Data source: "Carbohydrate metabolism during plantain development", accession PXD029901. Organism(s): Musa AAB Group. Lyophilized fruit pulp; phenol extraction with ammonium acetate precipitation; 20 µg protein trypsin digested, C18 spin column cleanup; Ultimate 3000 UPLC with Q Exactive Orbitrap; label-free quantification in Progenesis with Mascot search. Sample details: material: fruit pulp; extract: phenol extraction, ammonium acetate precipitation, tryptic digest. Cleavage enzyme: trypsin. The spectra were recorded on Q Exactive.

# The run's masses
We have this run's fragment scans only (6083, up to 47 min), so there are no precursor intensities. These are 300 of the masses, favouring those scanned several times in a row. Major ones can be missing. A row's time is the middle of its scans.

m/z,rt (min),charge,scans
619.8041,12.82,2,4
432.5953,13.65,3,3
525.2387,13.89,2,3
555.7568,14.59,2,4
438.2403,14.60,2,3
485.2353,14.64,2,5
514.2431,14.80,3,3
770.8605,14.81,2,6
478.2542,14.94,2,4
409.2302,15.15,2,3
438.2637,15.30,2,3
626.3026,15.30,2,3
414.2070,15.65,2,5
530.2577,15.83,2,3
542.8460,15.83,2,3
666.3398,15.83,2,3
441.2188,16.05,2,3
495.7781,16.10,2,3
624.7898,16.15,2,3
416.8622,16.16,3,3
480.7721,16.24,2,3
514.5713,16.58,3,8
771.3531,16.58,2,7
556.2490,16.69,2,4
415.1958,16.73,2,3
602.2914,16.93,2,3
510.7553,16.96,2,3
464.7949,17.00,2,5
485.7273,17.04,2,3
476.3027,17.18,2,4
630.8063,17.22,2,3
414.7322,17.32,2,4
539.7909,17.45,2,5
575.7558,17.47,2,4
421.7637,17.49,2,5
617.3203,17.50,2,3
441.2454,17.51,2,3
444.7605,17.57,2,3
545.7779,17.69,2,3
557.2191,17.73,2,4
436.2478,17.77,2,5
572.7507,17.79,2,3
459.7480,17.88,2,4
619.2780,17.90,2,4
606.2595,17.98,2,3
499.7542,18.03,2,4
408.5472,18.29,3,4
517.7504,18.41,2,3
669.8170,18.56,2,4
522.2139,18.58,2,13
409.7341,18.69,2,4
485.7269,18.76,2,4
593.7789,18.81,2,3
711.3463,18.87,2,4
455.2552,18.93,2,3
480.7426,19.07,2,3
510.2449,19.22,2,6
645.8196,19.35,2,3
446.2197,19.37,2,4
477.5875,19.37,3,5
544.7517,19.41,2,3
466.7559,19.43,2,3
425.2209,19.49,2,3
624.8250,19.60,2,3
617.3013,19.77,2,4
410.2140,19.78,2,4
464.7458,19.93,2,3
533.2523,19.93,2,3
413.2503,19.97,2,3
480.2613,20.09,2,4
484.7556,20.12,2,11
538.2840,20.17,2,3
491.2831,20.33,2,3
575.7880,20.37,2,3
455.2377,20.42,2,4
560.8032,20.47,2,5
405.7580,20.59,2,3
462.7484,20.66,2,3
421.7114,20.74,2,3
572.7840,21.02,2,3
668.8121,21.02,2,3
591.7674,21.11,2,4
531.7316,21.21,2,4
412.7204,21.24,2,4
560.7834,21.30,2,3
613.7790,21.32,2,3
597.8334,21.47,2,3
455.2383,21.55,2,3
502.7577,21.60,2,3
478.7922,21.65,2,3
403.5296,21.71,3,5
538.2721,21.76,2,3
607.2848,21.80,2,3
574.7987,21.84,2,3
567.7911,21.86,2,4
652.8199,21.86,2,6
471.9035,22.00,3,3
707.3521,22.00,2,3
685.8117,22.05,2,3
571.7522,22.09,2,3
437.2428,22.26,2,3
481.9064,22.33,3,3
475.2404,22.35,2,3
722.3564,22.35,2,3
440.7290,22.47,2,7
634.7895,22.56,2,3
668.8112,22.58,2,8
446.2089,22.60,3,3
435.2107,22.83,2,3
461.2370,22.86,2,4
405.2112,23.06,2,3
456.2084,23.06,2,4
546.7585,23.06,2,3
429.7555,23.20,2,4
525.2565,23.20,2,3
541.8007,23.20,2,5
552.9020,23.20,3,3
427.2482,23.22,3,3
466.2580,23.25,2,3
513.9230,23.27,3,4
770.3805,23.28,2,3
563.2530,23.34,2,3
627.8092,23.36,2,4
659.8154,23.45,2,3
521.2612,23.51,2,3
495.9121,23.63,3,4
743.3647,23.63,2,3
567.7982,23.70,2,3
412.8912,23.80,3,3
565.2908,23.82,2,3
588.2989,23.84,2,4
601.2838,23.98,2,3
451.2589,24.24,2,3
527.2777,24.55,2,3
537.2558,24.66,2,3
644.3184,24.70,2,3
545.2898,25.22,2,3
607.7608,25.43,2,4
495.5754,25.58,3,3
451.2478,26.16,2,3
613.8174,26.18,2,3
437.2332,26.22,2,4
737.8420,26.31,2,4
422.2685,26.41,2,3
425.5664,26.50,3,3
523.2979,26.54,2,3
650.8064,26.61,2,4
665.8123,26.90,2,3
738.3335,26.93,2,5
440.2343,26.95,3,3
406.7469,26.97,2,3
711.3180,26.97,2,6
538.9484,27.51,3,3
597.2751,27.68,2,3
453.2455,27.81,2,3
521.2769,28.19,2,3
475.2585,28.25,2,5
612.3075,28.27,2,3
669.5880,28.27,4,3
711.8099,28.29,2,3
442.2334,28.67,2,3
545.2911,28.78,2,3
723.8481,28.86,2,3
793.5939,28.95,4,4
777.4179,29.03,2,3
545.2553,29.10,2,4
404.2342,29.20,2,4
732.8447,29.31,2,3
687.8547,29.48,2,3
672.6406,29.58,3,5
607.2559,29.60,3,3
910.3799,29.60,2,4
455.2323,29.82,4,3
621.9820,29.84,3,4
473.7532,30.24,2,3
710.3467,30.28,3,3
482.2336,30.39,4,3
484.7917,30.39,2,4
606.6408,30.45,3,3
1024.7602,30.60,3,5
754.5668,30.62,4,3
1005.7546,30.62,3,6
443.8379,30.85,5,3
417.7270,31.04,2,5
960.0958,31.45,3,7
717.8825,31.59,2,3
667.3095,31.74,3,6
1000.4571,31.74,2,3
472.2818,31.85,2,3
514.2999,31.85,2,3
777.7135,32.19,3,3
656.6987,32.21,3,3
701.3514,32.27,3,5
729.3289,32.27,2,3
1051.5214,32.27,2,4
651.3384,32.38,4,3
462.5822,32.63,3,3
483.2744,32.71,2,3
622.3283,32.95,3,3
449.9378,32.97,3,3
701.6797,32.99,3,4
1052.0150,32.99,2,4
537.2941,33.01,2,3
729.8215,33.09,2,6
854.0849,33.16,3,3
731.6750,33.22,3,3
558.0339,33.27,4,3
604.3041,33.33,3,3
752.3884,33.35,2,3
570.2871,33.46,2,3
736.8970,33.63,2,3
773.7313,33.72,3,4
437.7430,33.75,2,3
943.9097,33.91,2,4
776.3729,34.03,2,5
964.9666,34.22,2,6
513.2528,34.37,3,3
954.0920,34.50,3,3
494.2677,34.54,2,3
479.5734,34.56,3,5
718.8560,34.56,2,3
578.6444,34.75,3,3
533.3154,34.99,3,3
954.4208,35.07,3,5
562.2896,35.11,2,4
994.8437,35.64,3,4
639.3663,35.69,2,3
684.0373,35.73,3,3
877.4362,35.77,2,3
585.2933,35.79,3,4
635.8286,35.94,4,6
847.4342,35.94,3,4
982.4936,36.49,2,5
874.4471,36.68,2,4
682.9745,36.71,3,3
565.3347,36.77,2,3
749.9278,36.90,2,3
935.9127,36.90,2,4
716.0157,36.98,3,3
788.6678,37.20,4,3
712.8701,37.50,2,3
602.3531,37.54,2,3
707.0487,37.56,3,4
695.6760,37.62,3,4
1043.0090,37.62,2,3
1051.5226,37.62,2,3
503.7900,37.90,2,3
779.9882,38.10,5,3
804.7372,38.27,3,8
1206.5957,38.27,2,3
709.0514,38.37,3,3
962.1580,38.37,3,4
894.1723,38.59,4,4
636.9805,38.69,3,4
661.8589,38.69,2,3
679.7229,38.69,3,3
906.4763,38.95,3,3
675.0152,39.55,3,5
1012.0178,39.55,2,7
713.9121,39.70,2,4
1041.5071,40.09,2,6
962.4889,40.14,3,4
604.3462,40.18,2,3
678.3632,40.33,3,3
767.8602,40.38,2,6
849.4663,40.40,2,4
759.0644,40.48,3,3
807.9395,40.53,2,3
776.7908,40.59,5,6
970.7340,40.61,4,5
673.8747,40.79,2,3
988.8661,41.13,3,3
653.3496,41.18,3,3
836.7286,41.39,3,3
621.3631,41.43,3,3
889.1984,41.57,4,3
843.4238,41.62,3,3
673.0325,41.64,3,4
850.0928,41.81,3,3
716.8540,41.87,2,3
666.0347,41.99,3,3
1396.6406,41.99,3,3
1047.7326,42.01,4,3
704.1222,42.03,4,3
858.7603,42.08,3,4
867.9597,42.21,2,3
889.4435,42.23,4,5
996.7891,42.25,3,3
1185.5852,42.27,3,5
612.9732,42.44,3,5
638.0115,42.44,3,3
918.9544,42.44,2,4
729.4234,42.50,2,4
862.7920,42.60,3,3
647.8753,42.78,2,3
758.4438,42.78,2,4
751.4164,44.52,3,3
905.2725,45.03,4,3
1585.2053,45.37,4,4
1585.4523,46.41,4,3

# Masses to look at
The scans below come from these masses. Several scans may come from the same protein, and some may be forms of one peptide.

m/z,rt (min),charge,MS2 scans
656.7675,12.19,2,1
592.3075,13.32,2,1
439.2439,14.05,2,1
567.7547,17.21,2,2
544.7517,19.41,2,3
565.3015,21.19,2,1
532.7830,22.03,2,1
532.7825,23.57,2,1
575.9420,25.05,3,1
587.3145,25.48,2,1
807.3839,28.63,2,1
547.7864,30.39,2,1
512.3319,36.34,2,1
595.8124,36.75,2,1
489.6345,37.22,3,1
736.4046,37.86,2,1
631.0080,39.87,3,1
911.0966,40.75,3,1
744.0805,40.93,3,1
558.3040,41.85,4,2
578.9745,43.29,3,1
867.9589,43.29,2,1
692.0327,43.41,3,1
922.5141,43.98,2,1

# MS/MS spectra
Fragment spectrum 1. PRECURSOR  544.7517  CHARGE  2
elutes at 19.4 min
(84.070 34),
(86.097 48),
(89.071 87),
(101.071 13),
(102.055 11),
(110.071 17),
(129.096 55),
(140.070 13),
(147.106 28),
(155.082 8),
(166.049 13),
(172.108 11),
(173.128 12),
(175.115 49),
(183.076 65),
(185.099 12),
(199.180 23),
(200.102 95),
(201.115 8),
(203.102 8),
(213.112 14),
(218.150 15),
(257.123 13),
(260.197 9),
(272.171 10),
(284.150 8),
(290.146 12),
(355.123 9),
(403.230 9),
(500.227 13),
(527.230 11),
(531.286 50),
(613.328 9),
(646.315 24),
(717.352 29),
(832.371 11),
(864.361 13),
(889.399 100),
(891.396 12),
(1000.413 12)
Putative peptide: AQGDADGALDR
Estimated confidence: near certain, 99%
Explained peaks: {"y(9)": 889.399, "b(2)": 200.102, "b(2)-NH3": 183.076, "y(5)": 531.286, "L/I immonium": 86.097, "y(7)": 717.352, "y(6)": 646.315, "b(3)": 257.123, "y(10)-H2O²⁺": 500.227, "Q immonium": 101.071, "y(2)": 290.146, "y(8)": 832.371, "a(2)": 172.108, "y(3)": 403.230, "b(4)-NH3": 355.123}

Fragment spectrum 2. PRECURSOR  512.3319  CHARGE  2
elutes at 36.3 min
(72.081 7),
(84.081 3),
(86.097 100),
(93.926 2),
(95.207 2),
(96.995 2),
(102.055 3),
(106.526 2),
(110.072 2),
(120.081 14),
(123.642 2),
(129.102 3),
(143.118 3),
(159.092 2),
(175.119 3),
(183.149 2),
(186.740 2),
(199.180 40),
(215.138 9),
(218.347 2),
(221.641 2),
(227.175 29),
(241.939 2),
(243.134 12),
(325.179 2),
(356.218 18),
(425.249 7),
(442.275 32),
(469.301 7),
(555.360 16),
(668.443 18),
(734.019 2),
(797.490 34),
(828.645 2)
Putative peptide: ILEIIPLGR
Estimated confidence: near certain, 99%
Explained peaks: {"L/I immonium": 86.097, "a(2)": 199.180, "y(7)": 797.490, "y(4)": 442.275, "b(2)": 227.175, "y(6)": 668.443, "b(3)": 356.218, "y(5)": 555.360, "int LE": 243.134, "int LE-CO": 215.138, "y(4)-NH3": 425.249, "b(4)": 469.301, "E immonium": 102.055, "y(1)": 175.119, "y(4)²⁺": 221.641}

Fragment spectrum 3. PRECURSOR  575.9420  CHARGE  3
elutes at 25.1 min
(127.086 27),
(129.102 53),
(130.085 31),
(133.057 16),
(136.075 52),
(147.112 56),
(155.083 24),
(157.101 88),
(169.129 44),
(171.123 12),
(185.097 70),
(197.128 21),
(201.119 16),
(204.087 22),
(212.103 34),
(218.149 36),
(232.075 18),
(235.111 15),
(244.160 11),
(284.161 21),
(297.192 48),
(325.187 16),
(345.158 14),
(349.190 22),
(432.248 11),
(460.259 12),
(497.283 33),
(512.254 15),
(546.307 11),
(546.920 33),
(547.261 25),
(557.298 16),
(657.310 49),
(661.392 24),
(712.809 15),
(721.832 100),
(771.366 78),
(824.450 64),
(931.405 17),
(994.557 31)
Putative peptide: unknown

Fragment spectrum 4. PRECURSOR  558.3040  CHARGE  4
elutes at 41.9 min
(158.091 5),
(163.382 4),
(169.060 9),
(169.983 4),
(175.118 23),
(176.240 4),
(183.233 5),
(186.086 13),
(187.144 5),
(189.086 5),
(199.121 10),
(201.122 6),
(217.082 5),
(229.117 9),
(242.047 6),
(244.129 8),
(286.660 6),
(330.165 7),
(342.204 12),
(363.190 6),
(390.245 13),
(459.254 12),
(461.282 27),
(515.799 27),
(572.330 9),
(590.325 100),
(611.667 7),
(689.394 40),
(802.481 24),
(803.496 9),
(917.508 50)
Putative peptide: ANTLDKVESEILDLVEASKR
Estimated confidence: near certain, 99%
Explained peaks: {"y(5)": 590.325, "y(8)": 917.508, "y(6)": 689.394, "y(4)": 461.282, "y(9)²⁺": 515.799, "y(7)": 802.481, "y(1)": 175.118, "y(3)": 390.245, "b(2)": 186.086, "int ILD": 342.204, "y(8)²⁺": 459.254, "y(10)²⁺": 572.330, "b(2)-NH3": 169.060, "int LD": 229.117, "int DK": 244.129, "int TLD": 330.165, "b(7)-NH3²⁺": 363.190, "int LD-CO": 201.122, "y(5)-H2O²⁺": 286.660, "int ES-CO": 189.086, "int ES": 217.082, "a(2)": 158.091}

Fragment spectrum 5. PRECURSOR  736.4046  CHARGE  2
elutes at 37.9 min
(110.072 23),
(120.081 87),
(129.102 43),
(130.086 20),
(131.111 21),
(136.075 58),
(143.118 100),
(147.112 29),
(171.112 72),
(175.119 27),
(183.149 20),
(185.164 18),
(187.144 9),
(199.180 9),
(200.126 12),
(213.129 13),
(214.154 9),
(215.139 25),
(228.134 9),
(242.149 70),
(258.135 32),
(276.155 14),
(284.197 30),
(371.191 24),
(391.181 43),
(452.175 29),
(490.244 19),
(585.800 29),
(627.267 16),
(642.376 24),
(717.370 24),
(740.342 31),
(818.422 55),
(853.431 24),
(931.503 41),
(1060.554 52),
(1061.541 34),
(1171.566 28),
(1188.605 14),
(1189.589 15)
Putative peptide: AVLQEITNLVDEK
Estimated confidence: near certain, 99%
Explained peaks: {"a(2)": 143.118, "b(2)": 171.112, "int LQ": 242.149, "y(7)": 818.422, "y(9)": 1060.554, "y(1)-H2O": 129.102, "y(3)": 391.181, "y(8)": 931.503, "b(3)": 284.197, "y(1)": 147.112, "y(10)-H2O²⁺": 585.800, "y(10)-NH3": 1171.566, "int IT": 215.139, "y(6)": 717.370, "int LQE": 371.191, "y(1)-NH3": 130.086, "y(4)": 490.244, "y(10)": 1188.605, "y(2)": 276.155, "int NL": 228.134, "int LQ-CO": 214.154, "int IT-CO": 187.144}

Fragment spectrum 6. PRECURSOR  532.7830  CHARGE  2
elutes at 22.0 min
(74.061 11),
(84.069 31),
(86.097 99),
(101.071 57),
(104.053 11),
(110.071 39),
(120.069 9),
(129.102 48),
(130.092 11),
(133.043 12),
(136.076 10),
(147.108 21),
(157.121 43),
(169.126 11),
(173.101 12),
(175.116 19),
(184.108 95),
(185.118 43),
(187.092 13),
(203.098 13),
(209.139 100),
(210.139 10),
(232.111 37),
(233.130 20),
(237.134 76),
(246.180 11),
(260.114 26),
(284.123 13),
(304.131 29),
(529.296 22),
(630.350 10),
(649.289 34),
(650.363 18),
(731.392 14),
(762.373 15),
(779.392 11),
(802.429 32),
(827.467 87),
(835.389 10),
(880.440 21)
Putative peptide: IATESTLSSR
Estimated confidence: very likely, 90%
Explained peaks: {"L/I immonium": 86.097, "y(8)": 880.440, "y(1)": 175.116, "y(7)-NH3": 762.373, "y(7)": 779.392, "T immonium": 74.061}

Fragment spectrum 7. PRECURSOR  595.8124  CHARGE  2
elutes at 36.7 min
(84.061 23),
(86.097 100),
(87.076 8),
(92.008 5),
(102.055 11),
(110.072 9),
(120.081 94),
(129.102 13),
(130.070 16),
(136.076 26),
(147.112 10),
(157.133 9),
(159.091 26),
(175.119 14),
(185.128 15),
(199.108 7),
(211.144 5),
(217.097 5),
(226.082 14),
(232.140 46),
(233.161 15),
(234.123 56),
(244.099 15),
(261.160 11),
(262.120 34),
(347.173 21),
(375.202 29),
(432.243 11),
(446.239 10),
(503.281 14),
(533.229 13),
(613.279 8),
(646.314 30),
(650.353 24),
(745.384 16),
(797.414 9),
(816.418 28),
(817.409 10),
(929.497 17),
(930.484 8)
Putative peptide: NFLAVLADN(+0.98)GR
Estimated confidence: near certain, 99%
Explained peaks: {"L/I immonium": 86.097, "F immonium": 120.081, "a(2)": 234.123, "y(2)": 232.140, "b(2)": 262.120, "y(6)": 646.314, "b(3)": 375.202, "y(8)": 816.418, "y(9)": 929.497, "y(7)": 745.384, "int LA": 185.128, "y(1)": 175.119, "y(5)": 533.229, "int FL": 261.160, "b(4)": 446.239, "int LA-CO": 157.133}

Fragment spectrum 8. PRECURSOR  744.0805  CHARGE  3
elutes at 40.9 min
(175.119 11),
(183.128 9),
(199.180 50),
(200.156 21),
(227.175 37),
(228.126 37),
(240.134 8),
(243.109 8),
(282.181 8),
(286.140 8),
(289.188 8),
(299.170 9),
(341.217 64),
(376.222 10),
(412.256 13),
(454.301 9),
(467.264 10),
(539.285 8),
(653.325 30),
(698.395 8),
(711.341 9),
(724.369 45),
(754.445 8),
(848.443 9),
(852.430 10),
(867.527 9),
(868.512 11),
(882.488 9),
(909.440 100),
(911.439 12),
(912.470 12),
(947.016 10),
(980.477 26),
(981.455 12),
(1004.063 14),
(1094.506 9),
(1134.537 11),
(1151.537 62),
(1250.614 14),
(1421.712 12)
Putative peptide: IINIASVVGLVGNAGQANYSAAK
Estimated confidence: near certain, 99%
Explained peaks: {"y(9)": 909.440, "b(3)": 341.217, "y(12)": 1151.537, "a(2)": 199.180, "y(7)": 724.369, "b(2)": 227.175, "y(6)": 653.325, "y(10)": 980.477, "y(13)": 1250.614, "int INIA": 412.256, "y(12)-NH3": 1134.537, "y(8)": 852.430, "y(4)": 376.222, "int NIA": 299.170, "b(9)": 867.527, "y(11)": 1094.506, "b(4)": 454.301, "y(5)": 539.285, "y(3)": 289.188, "int GNA": 243.109}

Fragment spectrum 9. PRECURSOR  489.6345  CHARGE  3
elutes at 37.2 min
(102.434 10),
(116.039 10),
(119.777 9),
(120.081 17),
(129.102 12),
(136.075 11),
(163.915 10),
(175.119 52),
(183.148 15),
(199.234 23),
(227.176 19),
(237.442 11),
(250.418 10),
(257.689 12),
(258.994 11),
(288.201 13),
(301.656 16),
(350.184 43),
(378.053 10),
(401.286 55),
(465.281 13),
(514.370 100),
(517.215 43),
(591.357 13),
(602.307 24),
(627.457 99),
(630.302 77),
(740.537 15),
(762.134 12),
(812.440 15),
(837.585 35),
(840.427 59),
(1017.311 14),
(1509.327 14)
Putative peptide: AREC(+57.02)LPLILILR
Estimated confidence: near certain, 99%
Explained peaks: {"y(4)": 514.370, "y(5)": 627.457, "b(5)": 630.302, "y(3)": 401.286, "y(1)": 175.119, "b(4)": 517.215, "y(7)": 837.585, "a(5)": 602.307, "int LI": 227.176, "y(6)": 740.537, "y(2)": 288.201, "y(4)²⁺": 257.689}

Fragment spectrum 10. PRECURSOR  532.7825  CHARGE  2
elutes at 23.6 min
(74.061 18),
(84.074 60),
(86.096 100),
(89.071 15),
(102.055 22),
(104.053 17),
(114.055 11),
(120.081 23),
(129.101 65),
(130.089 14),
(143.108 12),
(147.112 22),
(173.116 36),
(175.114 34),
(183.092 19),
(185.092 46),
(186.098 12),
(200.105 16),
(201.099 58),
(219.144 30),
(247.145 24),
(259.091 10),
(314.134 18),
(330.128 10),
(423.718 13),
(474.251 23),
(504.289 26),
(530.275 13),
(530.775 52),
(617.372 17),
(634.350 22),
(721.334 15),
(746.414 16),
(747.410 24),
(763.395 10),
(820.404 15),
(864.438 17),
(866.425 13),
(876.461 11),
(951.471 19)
Putative peptide: ISTESTLASR
Estimated confidence: very likely, 90%
Explained peaks: {"L/I immonium": 86.096, "E immonium": 102.055, "y(6)": 634.350, "y(9)": 951.471, "T immonium": 74.061, "y(8)": 864.438, "y(8)-H2O²⁺": 423.718, "y(7)": 763.395}

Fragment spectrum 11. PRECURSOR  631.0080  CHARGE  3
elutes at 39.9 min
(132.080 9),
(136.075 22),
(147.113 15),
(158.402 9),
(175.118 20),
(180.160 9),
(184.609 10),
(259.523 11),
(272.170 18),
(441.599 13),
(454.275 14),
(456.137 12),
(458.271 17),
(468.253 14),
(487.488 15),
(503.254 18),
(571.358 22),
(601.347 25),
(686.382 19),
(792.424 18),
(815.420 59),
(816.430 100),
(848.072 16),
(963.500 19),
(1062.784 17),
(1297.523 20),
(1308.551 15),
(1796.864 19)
Putative peptide: RSPLFSQFIEDLSVPR
Estimated confidence: near certain, 99%
Explained peaks: {"b(7)": 816.430, "y(7)": 815.420, "b(5)": 601.347, "y(5)": 571.358, "y(1)": 175.118, "b(8)": 963.500, "y(6)": 686.382, "y(2)": 272.170, "y(4)": 458.271, "b(4)": 454.275}

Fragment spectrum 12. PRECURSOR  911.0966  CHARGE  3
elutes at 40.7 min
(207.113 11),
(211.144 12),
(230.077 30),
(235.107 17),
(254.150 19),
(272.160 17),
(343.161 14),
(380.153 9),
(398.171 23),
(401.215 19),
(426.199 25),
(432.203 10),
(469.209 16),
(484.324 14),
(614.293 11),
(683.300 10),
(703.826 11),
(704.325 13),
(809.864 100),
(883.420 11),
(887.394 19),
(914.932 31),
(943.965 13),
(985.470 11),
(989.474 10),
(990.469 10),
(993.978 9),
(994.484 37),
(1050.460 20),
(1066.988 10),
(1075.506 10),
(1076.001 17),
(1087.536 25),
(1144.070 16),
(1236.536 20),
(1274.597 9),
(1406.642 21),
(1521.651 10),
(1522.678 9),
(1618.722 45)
Putative peptide: not identified

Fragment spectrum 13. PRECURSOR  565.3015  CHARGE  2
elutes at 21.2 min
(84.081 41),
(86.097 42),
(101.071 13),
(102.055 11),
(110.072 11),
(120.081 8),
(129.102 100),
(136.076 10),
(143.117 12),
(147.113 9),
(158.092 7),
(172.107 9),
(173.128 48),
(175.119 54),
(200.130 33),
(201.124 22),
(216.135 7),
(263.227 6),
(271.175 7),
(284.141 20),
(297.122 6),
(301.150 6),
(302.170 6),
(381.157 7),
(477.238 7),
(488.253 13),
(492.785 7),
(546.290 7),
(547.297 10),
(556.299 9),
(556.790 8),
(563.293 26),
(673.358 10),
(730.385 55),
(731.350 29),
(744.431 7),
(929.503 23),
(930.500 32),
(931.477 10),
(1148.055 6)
Putative peptide: no peptide assigned

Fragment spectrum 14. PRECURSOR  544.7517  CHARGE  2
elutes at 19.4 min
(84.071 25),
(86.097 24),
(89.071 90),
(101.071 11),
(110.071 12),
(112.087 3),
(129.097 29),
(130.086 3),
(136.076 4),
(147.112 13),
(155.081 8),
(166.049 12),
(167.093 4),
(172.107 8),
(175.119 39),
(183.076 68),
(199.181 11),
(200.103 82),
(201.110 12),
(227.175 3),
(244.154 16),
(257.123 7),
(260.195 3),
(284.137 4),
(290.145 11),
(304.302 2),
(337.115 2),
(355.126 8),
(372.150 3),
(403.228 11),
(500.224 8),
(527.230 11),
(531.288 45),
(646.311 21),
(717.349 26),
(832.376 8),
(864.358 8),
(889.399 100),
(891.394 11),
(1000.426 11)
The same precursor as scan 1 and at about the same time. Shared peaks include that scan's b(3), y(2), y(3), y(5), y(6), y(7), y(8) and y(9).
Putative peptide: AQGDADGALDR
Estimated confidence: near certain, 99%
Explained peaks: {"y(9)": 889.399, "b(2)": 200.103, "b(2)-NH3": 183.076, "y(5)": 531.288, "y(1)": 175.119, "y(7)": 717.349, "L/I immonium": 86.097, "y(6)": 646.311, "y(2)": 290.145, "y(10)-NH3": 1000.426, "Q immonium": 101.071, "y(3)": 403.228, "y(8)": 832.376, "b(4)-NH3": 355.126, "y(10)-H2O²⁺": 500.224, "a(2)": 172.107, "b(3)": 257.123, "b(4)": 372.150, "R-NH3 immonium": 112.087}

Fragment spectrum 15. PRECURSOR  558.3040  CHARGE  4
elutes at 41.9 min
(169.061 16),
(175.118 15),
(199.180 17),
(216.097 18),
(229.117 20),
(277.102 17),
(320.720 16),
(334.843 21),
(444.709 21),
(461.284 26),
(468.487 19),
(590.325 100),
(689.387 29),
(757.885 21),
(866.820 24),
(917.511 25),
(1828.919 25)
Same precursor as scan 4 and at about the same time. The peaks in common include scan 4's y(1), y(4), y(5), y(6) and y(8).
Putative peptide: ANTLDKVESEILDLVEASKR
Estimated confidence: very likely, 90%
Explained peaks: {"y(5)": 590.325, "y(6)": 689.387, "y(4)": 461.284, "y(8)": 917.511, "int LD": 229.117, "int NT": 216.097, "b(2)-NH3": 169.061, "y(1)": 175.118}

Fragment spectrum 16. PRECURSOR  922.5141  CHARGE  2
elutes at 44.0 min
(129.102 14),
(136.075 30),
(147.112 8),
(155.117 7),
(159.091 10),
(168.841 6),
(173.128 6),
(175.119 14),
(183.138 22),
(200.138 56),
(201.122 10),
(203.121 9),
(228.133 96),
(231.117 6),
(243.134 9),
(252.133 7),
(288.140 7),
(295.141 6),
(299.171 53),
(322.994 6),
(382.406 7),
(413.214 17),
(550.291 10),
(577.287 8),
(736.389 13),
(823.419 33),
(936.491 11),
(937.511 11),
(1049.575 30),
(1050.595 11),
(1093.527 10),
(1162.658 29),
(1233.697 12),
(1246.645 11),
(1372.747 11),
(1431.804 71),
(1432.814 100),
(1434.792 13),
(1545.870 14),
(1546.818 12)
Putative peptide: NLANPTALLLSSVMMLR
Estimated confidence: near certain, 99%
Explained peaks: {"y(13) M+1": 1432.814, "b(2)": 228.133, "y(13)": 1431.804, "a(2)": 200.138, "b(3)": 299.171, "y(7)": 823.419, "y(9)": 1049.575, "y(10)": 1162.658, "b(4)": 413.214, "y(1)": 175.119, "y(14)": 1545.870, "y(6)": 736.389, "y(11)": 1233.697, "y(8)": 936.491, "int LS": 201.122, "y(4)": 550.291, "int VM-CO": 203.121, "int VM": 231.117, "int LS-CO": 173.128}

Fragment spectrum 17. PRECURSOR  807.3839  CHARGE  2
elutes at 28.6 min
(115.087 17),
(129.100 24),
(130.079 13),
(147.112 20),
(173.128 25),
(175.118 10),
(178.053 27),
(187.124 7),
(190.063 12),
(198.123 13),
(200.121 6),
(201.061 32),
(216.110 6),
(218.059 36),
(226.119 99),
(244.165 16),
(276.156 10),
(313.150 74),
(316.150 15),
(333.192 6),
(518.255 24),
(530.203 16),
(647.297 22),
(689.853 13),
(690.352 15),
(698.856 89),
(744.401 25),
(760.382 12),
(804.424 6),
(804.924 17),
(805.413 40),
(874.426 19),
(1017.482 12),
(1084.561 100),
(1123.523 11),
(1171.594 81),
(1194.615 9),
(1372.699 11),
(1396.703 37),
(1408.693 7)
Putative peptide: GC(+57.02)PQSPLNIEGNAEK
Estimated confidence: near certain, 99%
Explained peaks: {"y(10)": 1084.561, "int PQ": 226.119, "y(13)²⁺": 698.856, "y(11)": 1171.594, "int PQS": 313.150, "y(13)": 1396.703, "b(2)": 218.059, "y(5)": 518.255, "y(6)": 647.297, "y(1)": 147.112, "y(8)": 874.426, "b(5)": 530.203, "y(13)-H2O²⁺ M+1": 690.352, "int PQ-CO": 198.123, "y(13)-H2O²⁺": 689.853, "a(2)": 190.063, "y(7)": 760.382, "y(2)": 276.156}

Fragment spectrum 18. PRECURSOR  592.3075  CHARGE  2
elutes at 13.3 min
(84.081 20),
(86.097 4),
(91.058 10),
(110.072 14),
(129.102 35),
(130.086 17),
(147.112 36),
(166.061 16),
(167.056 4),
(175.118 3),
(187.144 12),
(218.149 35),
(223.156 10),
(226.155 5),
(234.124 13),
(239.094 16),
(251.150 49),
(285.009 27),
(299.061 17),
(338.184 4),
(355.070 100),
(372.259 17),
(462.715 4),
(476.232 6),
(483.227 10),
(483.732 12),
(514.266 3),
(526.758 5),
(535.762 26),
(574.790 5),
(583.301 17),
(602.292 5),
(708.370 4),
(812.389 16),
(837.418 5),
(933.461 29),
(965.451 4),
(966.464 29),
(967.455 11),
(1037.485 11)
Putative peptide: LHSVRDEEAK
Estimated confidence: near certain, 99%
Explained peaks: {"b(2)": 251.150, "y(1)": 147.112, "y(2)": 218.149, "y(1)-H2O": 129.102, "y(8)": 933.461, "b(8)": 966.464, "y(9)²⁺": 535.762, "K-NH3 immonium": 84.081, "y(1)-NH3": 130.086, "precursor-H2O²⁺": 583.301, "H immonium": 110.072, "b(8)²⁺": 483.732, "b(9)": 1037.485, "a(2)": 223.156, "y(4)": 476.232, "b(7)": 837.418, "y(9)-H2O²⁺": 526.758, "L/I immonium": 86.097, "b(6)": 708.370, "b(3)": 338.184}

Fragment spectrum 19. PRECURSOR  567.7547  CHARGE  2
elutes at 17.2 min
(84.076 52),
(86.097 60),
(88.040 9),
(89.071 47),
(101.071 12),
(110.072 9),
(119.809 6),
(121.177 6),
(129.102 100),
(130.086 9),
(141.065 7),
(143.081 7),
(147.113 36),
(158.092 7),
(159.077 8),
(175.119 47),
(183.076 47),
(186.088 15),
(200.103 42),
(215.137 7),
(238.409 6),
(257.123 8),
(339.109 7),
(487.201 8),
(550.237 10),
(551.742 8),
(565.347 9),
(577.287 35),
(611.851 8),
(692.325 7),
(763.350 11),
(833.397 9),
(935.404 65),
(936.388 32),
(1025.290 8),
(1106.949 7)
Putative peptide: AQGDADSSLDR
Estimated confidence: near certain, 99%
Explained peaks: {"y(9)": 935.404, "L/I immonium": 86.097, "y(1)": 175.119, "b(2)-NH3": 183.076, "b(2)": 200.103, "y(5)": 577.287, "int QG": 186.088, "Q immonium": 101.071, "y(7)": 763.350, "D immonium": 88.040, "b(3)": 257.123, "y(6)": 692.325, "y(1)-NH3": 158.092}

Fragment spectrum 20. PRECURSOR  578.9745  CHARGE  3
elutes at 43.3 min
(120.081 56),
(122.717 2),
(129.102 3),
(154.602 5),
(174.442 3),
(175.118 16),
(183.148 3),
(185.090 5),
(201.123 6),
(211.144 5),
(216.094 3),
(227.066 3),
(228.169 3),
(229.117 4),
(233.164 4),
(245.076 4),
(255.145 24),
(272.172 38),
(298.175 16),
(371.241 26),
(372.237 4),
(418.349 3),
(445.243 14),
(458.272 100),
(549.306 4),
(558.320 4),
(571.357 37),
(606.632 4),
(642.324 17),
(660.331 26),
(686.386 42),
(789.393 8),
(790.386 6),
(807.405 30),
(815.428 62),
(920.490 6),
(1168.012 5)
Against scan 11, this peptide measures about 156.10 Da lighter. Shared peaks include scan 11's y(1), y(2), y(4), y(5), y(6) and y(7). Shifted by that mass: scan 11's b(4) to 298.175 (b(3) here), b(5) to 445.243 (b(4) here), b(7) to 660.331 (b(6) here), b(8) to 807.405 (b(7) here).
Putative peptide: SPLFSQFIEDLSVPR
Estimated confidence: near certain, 99%
Explained peaks: {"y(4)": 458.272, "y(7)": 815.428, "F immonium": 120.081, "y(6)": 686.386, "y(2)": 272.172, "y(5)": 571.357, "b(7)": 807.405, "y(3)": 371.241, "b(6)": 660.331, "y(2)-NH3": 255.145, "b(6)-H2O": 642.324, "b(3)": 298.175, "y(1)": 175.118, "b(4)": 445.243, "b(7)-H2O": 789.393, "b(7)-NH3": 790.386, "int LS": 201.123, "b(8)": 920.490, "b(2)": 185.090, "int PL": 211.144, "int DL": 229.117, "int ED": 245.076, "int ED-H2O": 227.066, "int PL-CO": 183.148}

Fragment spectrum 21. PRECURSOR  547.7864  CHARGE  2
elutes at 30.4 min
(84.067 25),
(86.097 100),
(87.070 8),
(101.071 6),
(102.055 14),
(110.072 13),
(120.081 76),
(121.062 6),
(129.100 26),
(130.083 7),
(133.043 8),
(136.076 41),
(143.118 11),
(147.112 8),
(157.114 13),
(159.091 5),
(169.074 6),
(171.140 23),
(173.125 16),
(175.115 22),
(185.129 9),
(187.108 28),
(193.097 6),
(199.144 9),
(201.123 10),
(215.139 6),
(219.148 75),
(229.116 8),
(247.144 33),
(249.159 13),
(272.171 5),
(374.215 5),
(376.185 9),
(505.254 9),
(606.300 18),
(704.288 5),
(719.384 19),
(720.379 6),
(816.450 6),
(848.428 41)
Putative peptide: FVELTMAQR
Estimated confidence: near certain, 99%
Explained peaks: {"L/I immonium": 86.097, "F immonium": 120.081, "a(2)": 219.148, "y(7)": 848.428, "b(2)": 247.144, "y(6)": 719.384, "y(5)": 606.300, "E immonium": 102.055, "int VE-CO": 201.123, "b(3)": 376.185, "y(4)": 505.254, "int VE": 229.116, "int LT": 215.139, "Q immonium": 101.071, "y(3)": 374.215}

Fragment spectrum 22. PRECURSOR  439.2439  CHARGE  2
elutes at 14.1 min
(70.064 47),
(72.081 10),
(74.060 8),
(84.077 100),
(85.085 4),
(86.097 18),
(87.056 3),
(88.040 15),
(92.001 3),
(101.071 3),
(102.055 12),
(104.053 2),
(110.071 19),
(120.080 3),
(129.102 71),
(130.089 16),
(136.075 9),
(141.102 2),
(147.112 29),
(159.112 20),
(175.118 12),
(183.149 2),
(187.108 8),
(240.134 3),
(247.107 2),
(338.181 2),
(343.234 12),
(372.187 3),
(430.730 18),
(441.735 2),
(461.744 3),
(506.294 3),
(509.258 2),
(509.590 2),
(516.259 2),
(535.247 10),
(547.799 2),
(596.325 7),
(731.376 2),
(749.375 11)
Putative peptide: KGADYPVK
Estimated confidence: toss-up, 55%
Explained peaks: {"y(1)-H2O": 129.102, "P immonium": 70.064, "y(1)": 147.112, "precursor-NH3²⁺": 430.730, "D immonium": 88.040, "y(3)": 343.234, "y(7)": 749.375, "V immonium": 72.081, "b(5)": 535.247, "Y immonium": 136.075, "b(3)-NH3": 240.134, "y(4)": 506.294, "b(4)": 372.187, "b(7)": 731.376}

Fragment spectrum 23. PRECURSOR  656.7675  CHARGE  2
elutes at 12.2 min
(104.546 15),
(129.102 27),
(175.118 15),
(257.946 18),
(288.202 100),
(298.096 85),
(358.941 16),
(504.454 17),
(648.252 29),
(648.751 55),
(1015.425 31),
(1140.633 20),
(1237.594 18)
Putative peptide: C(+57.02)HNC(+57.02)GHGSDLR
Estimated confidence: very likely, 90%
Explained peaks: {"y(2)": 288.202, "b(2)": 298.096, "y(9)": 1015.425, "precursor-NH3²⁺": 648.252, "y(1)": 175.118}

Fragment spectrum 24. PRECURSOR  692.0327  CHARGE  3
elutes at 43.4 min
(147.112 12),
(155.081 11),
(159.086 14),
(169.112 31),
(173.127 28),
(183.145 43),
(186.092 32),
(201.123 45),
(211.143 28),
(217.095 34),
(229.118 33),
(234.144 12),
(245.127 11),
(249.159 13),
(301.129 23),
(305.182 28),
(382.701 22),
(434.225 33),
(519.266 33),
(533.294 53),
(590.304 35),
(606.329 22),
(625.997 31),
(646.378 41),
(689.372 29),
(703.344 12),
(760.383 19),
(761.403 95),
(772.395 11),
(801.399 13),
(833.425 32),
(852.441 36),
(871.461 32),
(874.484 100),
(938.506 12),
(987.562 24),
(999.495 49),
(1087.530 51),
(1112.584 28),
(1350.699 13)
Against scan 4, the neutral mass is about 156.11 Da lighter. Moved by the same mass: that scan's y(5) to 434.225 (y(4) here), y(6) to 533.294 (y(5) here), y(7) to 646.378 (y(6) here), y(8) to 761.403 (y(7) here).
Putative peptide: ANTLDKVESEILDLVEASK
Estimated confidence: near certain, 99%
Explained peaks: {"y(8)": 874.484, "y(7)": 761.403, "y(5)": 533.294, "b(10)": 1087.530, "y(6)": 646.378, "y(4)": 434.225, "b(8)": 871.461, "y(3)": 305.182, "y(9)": 987.562, "y(2)": 234.144, "y(1)": 147.112}

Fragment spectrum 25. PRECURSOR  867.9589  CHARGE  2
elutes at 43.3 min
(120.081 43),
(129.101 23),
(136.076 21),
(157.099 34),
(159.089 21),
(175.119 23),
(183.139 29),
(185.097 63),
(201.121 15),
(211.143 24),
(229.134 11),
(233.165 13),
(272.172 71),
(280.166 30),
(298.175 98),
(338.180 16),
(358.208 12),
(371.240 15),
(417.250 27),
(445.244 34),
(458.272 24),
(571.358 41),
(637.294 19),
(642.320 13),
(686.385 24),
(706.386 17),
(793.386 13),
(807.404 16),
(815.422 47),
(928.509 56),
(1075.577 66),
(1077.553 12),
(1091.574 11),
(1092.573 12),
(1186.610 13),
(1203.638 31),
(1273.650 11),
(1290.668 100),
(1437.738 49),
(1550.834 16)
The same neutral mass as scan 20, at another charge and at about the same time. Recurring here: that scan's b(7), y(1), y(2), y(3), y(4), y(5), y(6) and y(7).
Putative peptide: SPLFSQFIEDLSVPR
Estimated confidence: near certain, 99%
Explained peaks: {"y(11)": 1290.668, "b(3)": 298.175, "y(2)": 272.172, "y(9)": 1075.577, "y(8)": 928.509, "y(12)": 1437.738, "y(7)": 815.422, "F immonium": 120.081, "y(5)": 571.358, "b(4)": 445.244, "a(2)": 157.099, "y(10)": 1203.638, "b(3)-H2O": 280.166, "a(4)": 417.250, "y(4)": 458.272, "y(6)": 686.385, "int PL": 211.143, "y(1)": 175.119, "y(13)": 1550.834, "b(7)": 807.404, "y(3)": 371.240, "b(6)-H2O": 642.320, "y(10)-NH3": 1186.610, "y(11)-NH3": 1273.650}

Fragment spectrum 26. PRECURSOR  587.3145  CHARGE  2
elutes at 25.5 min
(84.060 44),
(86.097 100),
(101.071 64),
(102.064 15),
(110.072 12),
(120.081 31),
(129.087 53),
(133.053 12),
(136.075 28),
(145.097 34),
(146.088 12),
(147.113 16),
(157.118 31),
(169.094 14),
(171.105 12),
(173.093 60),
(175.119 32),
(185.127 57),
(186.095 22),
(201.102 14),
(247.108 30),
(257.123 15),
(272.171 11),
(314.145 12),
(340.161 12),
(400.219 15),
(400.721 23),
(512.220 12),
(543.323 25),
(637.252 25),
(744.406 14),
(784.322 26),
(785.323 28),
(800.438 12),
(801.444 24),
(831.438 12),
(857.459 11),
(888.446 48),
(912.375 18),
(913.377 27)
Putative peptide: TALGSSNPSALR
Estimated confidence: near certain, 99%
Explained peaks: {"L/I immonium": 86.097, "b(2)": 173.093, "y(9)": 888.446, "a(2)": 145.097, "y(1)": 175.119, "y(5)": 543.323, "y(7)": 744.406, "y(8)": 831.438}

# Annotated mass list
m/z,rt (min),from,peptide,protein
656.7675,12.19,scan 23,C(+57.02)HNC(+57.02)GHGSDLR,(wild Malaysian banana) hypothetical protein (A0A8D7A708)
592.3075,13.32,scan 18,LHSVRDEEAK,40S ribosomal protein S4 (A0A9E7FZZ2)
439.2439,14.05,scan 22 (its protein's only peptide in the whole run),KGADYPVK (uncertain),"(wild Malaysian banana) hypothetical protein (A0A804J8M9), if the peptide is right (rests on one peptide)"
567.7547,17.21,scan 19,AQGDADSSLDR,a variant or close relative of 40S ribosomal protein S4 (A0A9E7FZZ2)
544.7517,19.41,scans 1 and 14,AQGDADGALDR,40S ribosomal protein S4 (A0A9E7FZZ2)
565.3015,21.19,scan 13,unlabelled,-
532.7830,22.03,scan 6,IATESTLSSR,a variant or close relative of mitochondrial processing peptidase (A0A804IX69)
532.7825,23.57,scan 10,ISTESTLASR,mitochondrial processing peptidase (A0A804IX69)
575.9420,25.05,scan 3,unlabelled,-
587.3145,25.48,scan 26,TALGSSNPSALR,a variant or close relative of (wild Malaysian banana) hypothetical protein (A0A804JS65)
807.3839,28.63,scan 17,GC(+57.02)PQSPLNIEGNAEK,(wild Malaysian banana) hypothetical protein (A0A8D7A708)
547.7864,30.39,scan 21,FVELTMAQR,(wild Malaysian banana) hypothetical protein (A0A804IET0)
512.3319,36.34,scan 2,ILEIIPLGR,3-oxoacyl-[acyl-carrier-protein] reductase (A0A804IDC2)
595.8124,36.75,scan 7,NFLAVLADN(+0.98)GR,(wild Malaysian banana) hypothetical protein (A0A804IET0)
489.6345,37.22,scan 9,AREC(+57.02)LPLILILR,40S ribosomal protein S4 (A0A9E7FZZ2)
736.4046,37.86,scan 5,AVLQEITNLVDEK,(wild Malaysian banana) hypothetical protein (A0A8D7A708)
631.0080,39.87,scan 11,RSPLFSQFIEDLSVPR,(wild Malaysian banana) hypothetical protein (A0A804IET0)
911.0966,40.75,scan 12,unlabelled,-
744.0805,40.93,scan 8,IINIASVVGLVGNAGQANYSAAK,3-oxoacyl-[acyl-carrier-protein] reductase (A0A804IDC2)
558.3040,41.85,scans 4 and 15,ANTLDKVESEILDLVEASKR,(wild Malaysian banana) hypothetical protein (A0A804IET0)
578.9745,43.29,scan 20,SPLFSQFIEDLSVPR,(wild Malaysian banana) hypothetical protein (A0A804IET0)
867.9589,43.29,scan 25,SPLFSQFIEDLSVPR,(wild Malaysian banana) hypothetical protein (A0A804IET0)
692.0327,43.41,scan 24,ANTLDKVESEILDLVEASK,(wild Malaysian banana) hypothetical protein (A0A804IET0)
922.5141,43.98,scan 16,NLANPTALLLSSVMMLR,Isopropylmalate dehydrogenase-like domain-containing protein (A0A804JG73)

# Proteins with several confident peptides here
- Scans 1, 9, 14, 18 and 19: 4 peptides of 40S ribosomal protein S4 (MUK42_19150, A0A9E7FZZ2, Musa troglodytarum) or of its close relatives.
- Scans 2 and 8: 2 peptides of 3-oxoacyl-[acyl-carrier-protein] reductase (GSMUA_200400.1, A0A804IDC2, Musa acuminata). These scans cover residues 213-235 and 280-288 of its 324 residues.
- Scans 4, 7, 11, 15, 20, 21, 24 and 25: 6 peptides of (wild Malaysian banana) hypothetical protein (GSMUA_196740.1, A0A804IET0, Musa acuminata). These scans cover residues 74-108, 130-140 and 151-159 of its 241 residues.
- Scans 5, 17 and 23: 3 peptides of (wild Malaysian banana) hypothetical protein (GSMUA_137300.1, A0A8D7A708, Musa acuminata). These scans cover residues 231-243 and 434-459 of its 502 residues.
- Scans 6 and 10: 2 peptides of mitochondrial processing peptidase (GSMUA_140560.1, A0A804IX69, Musa acuminata) or of its close relatives.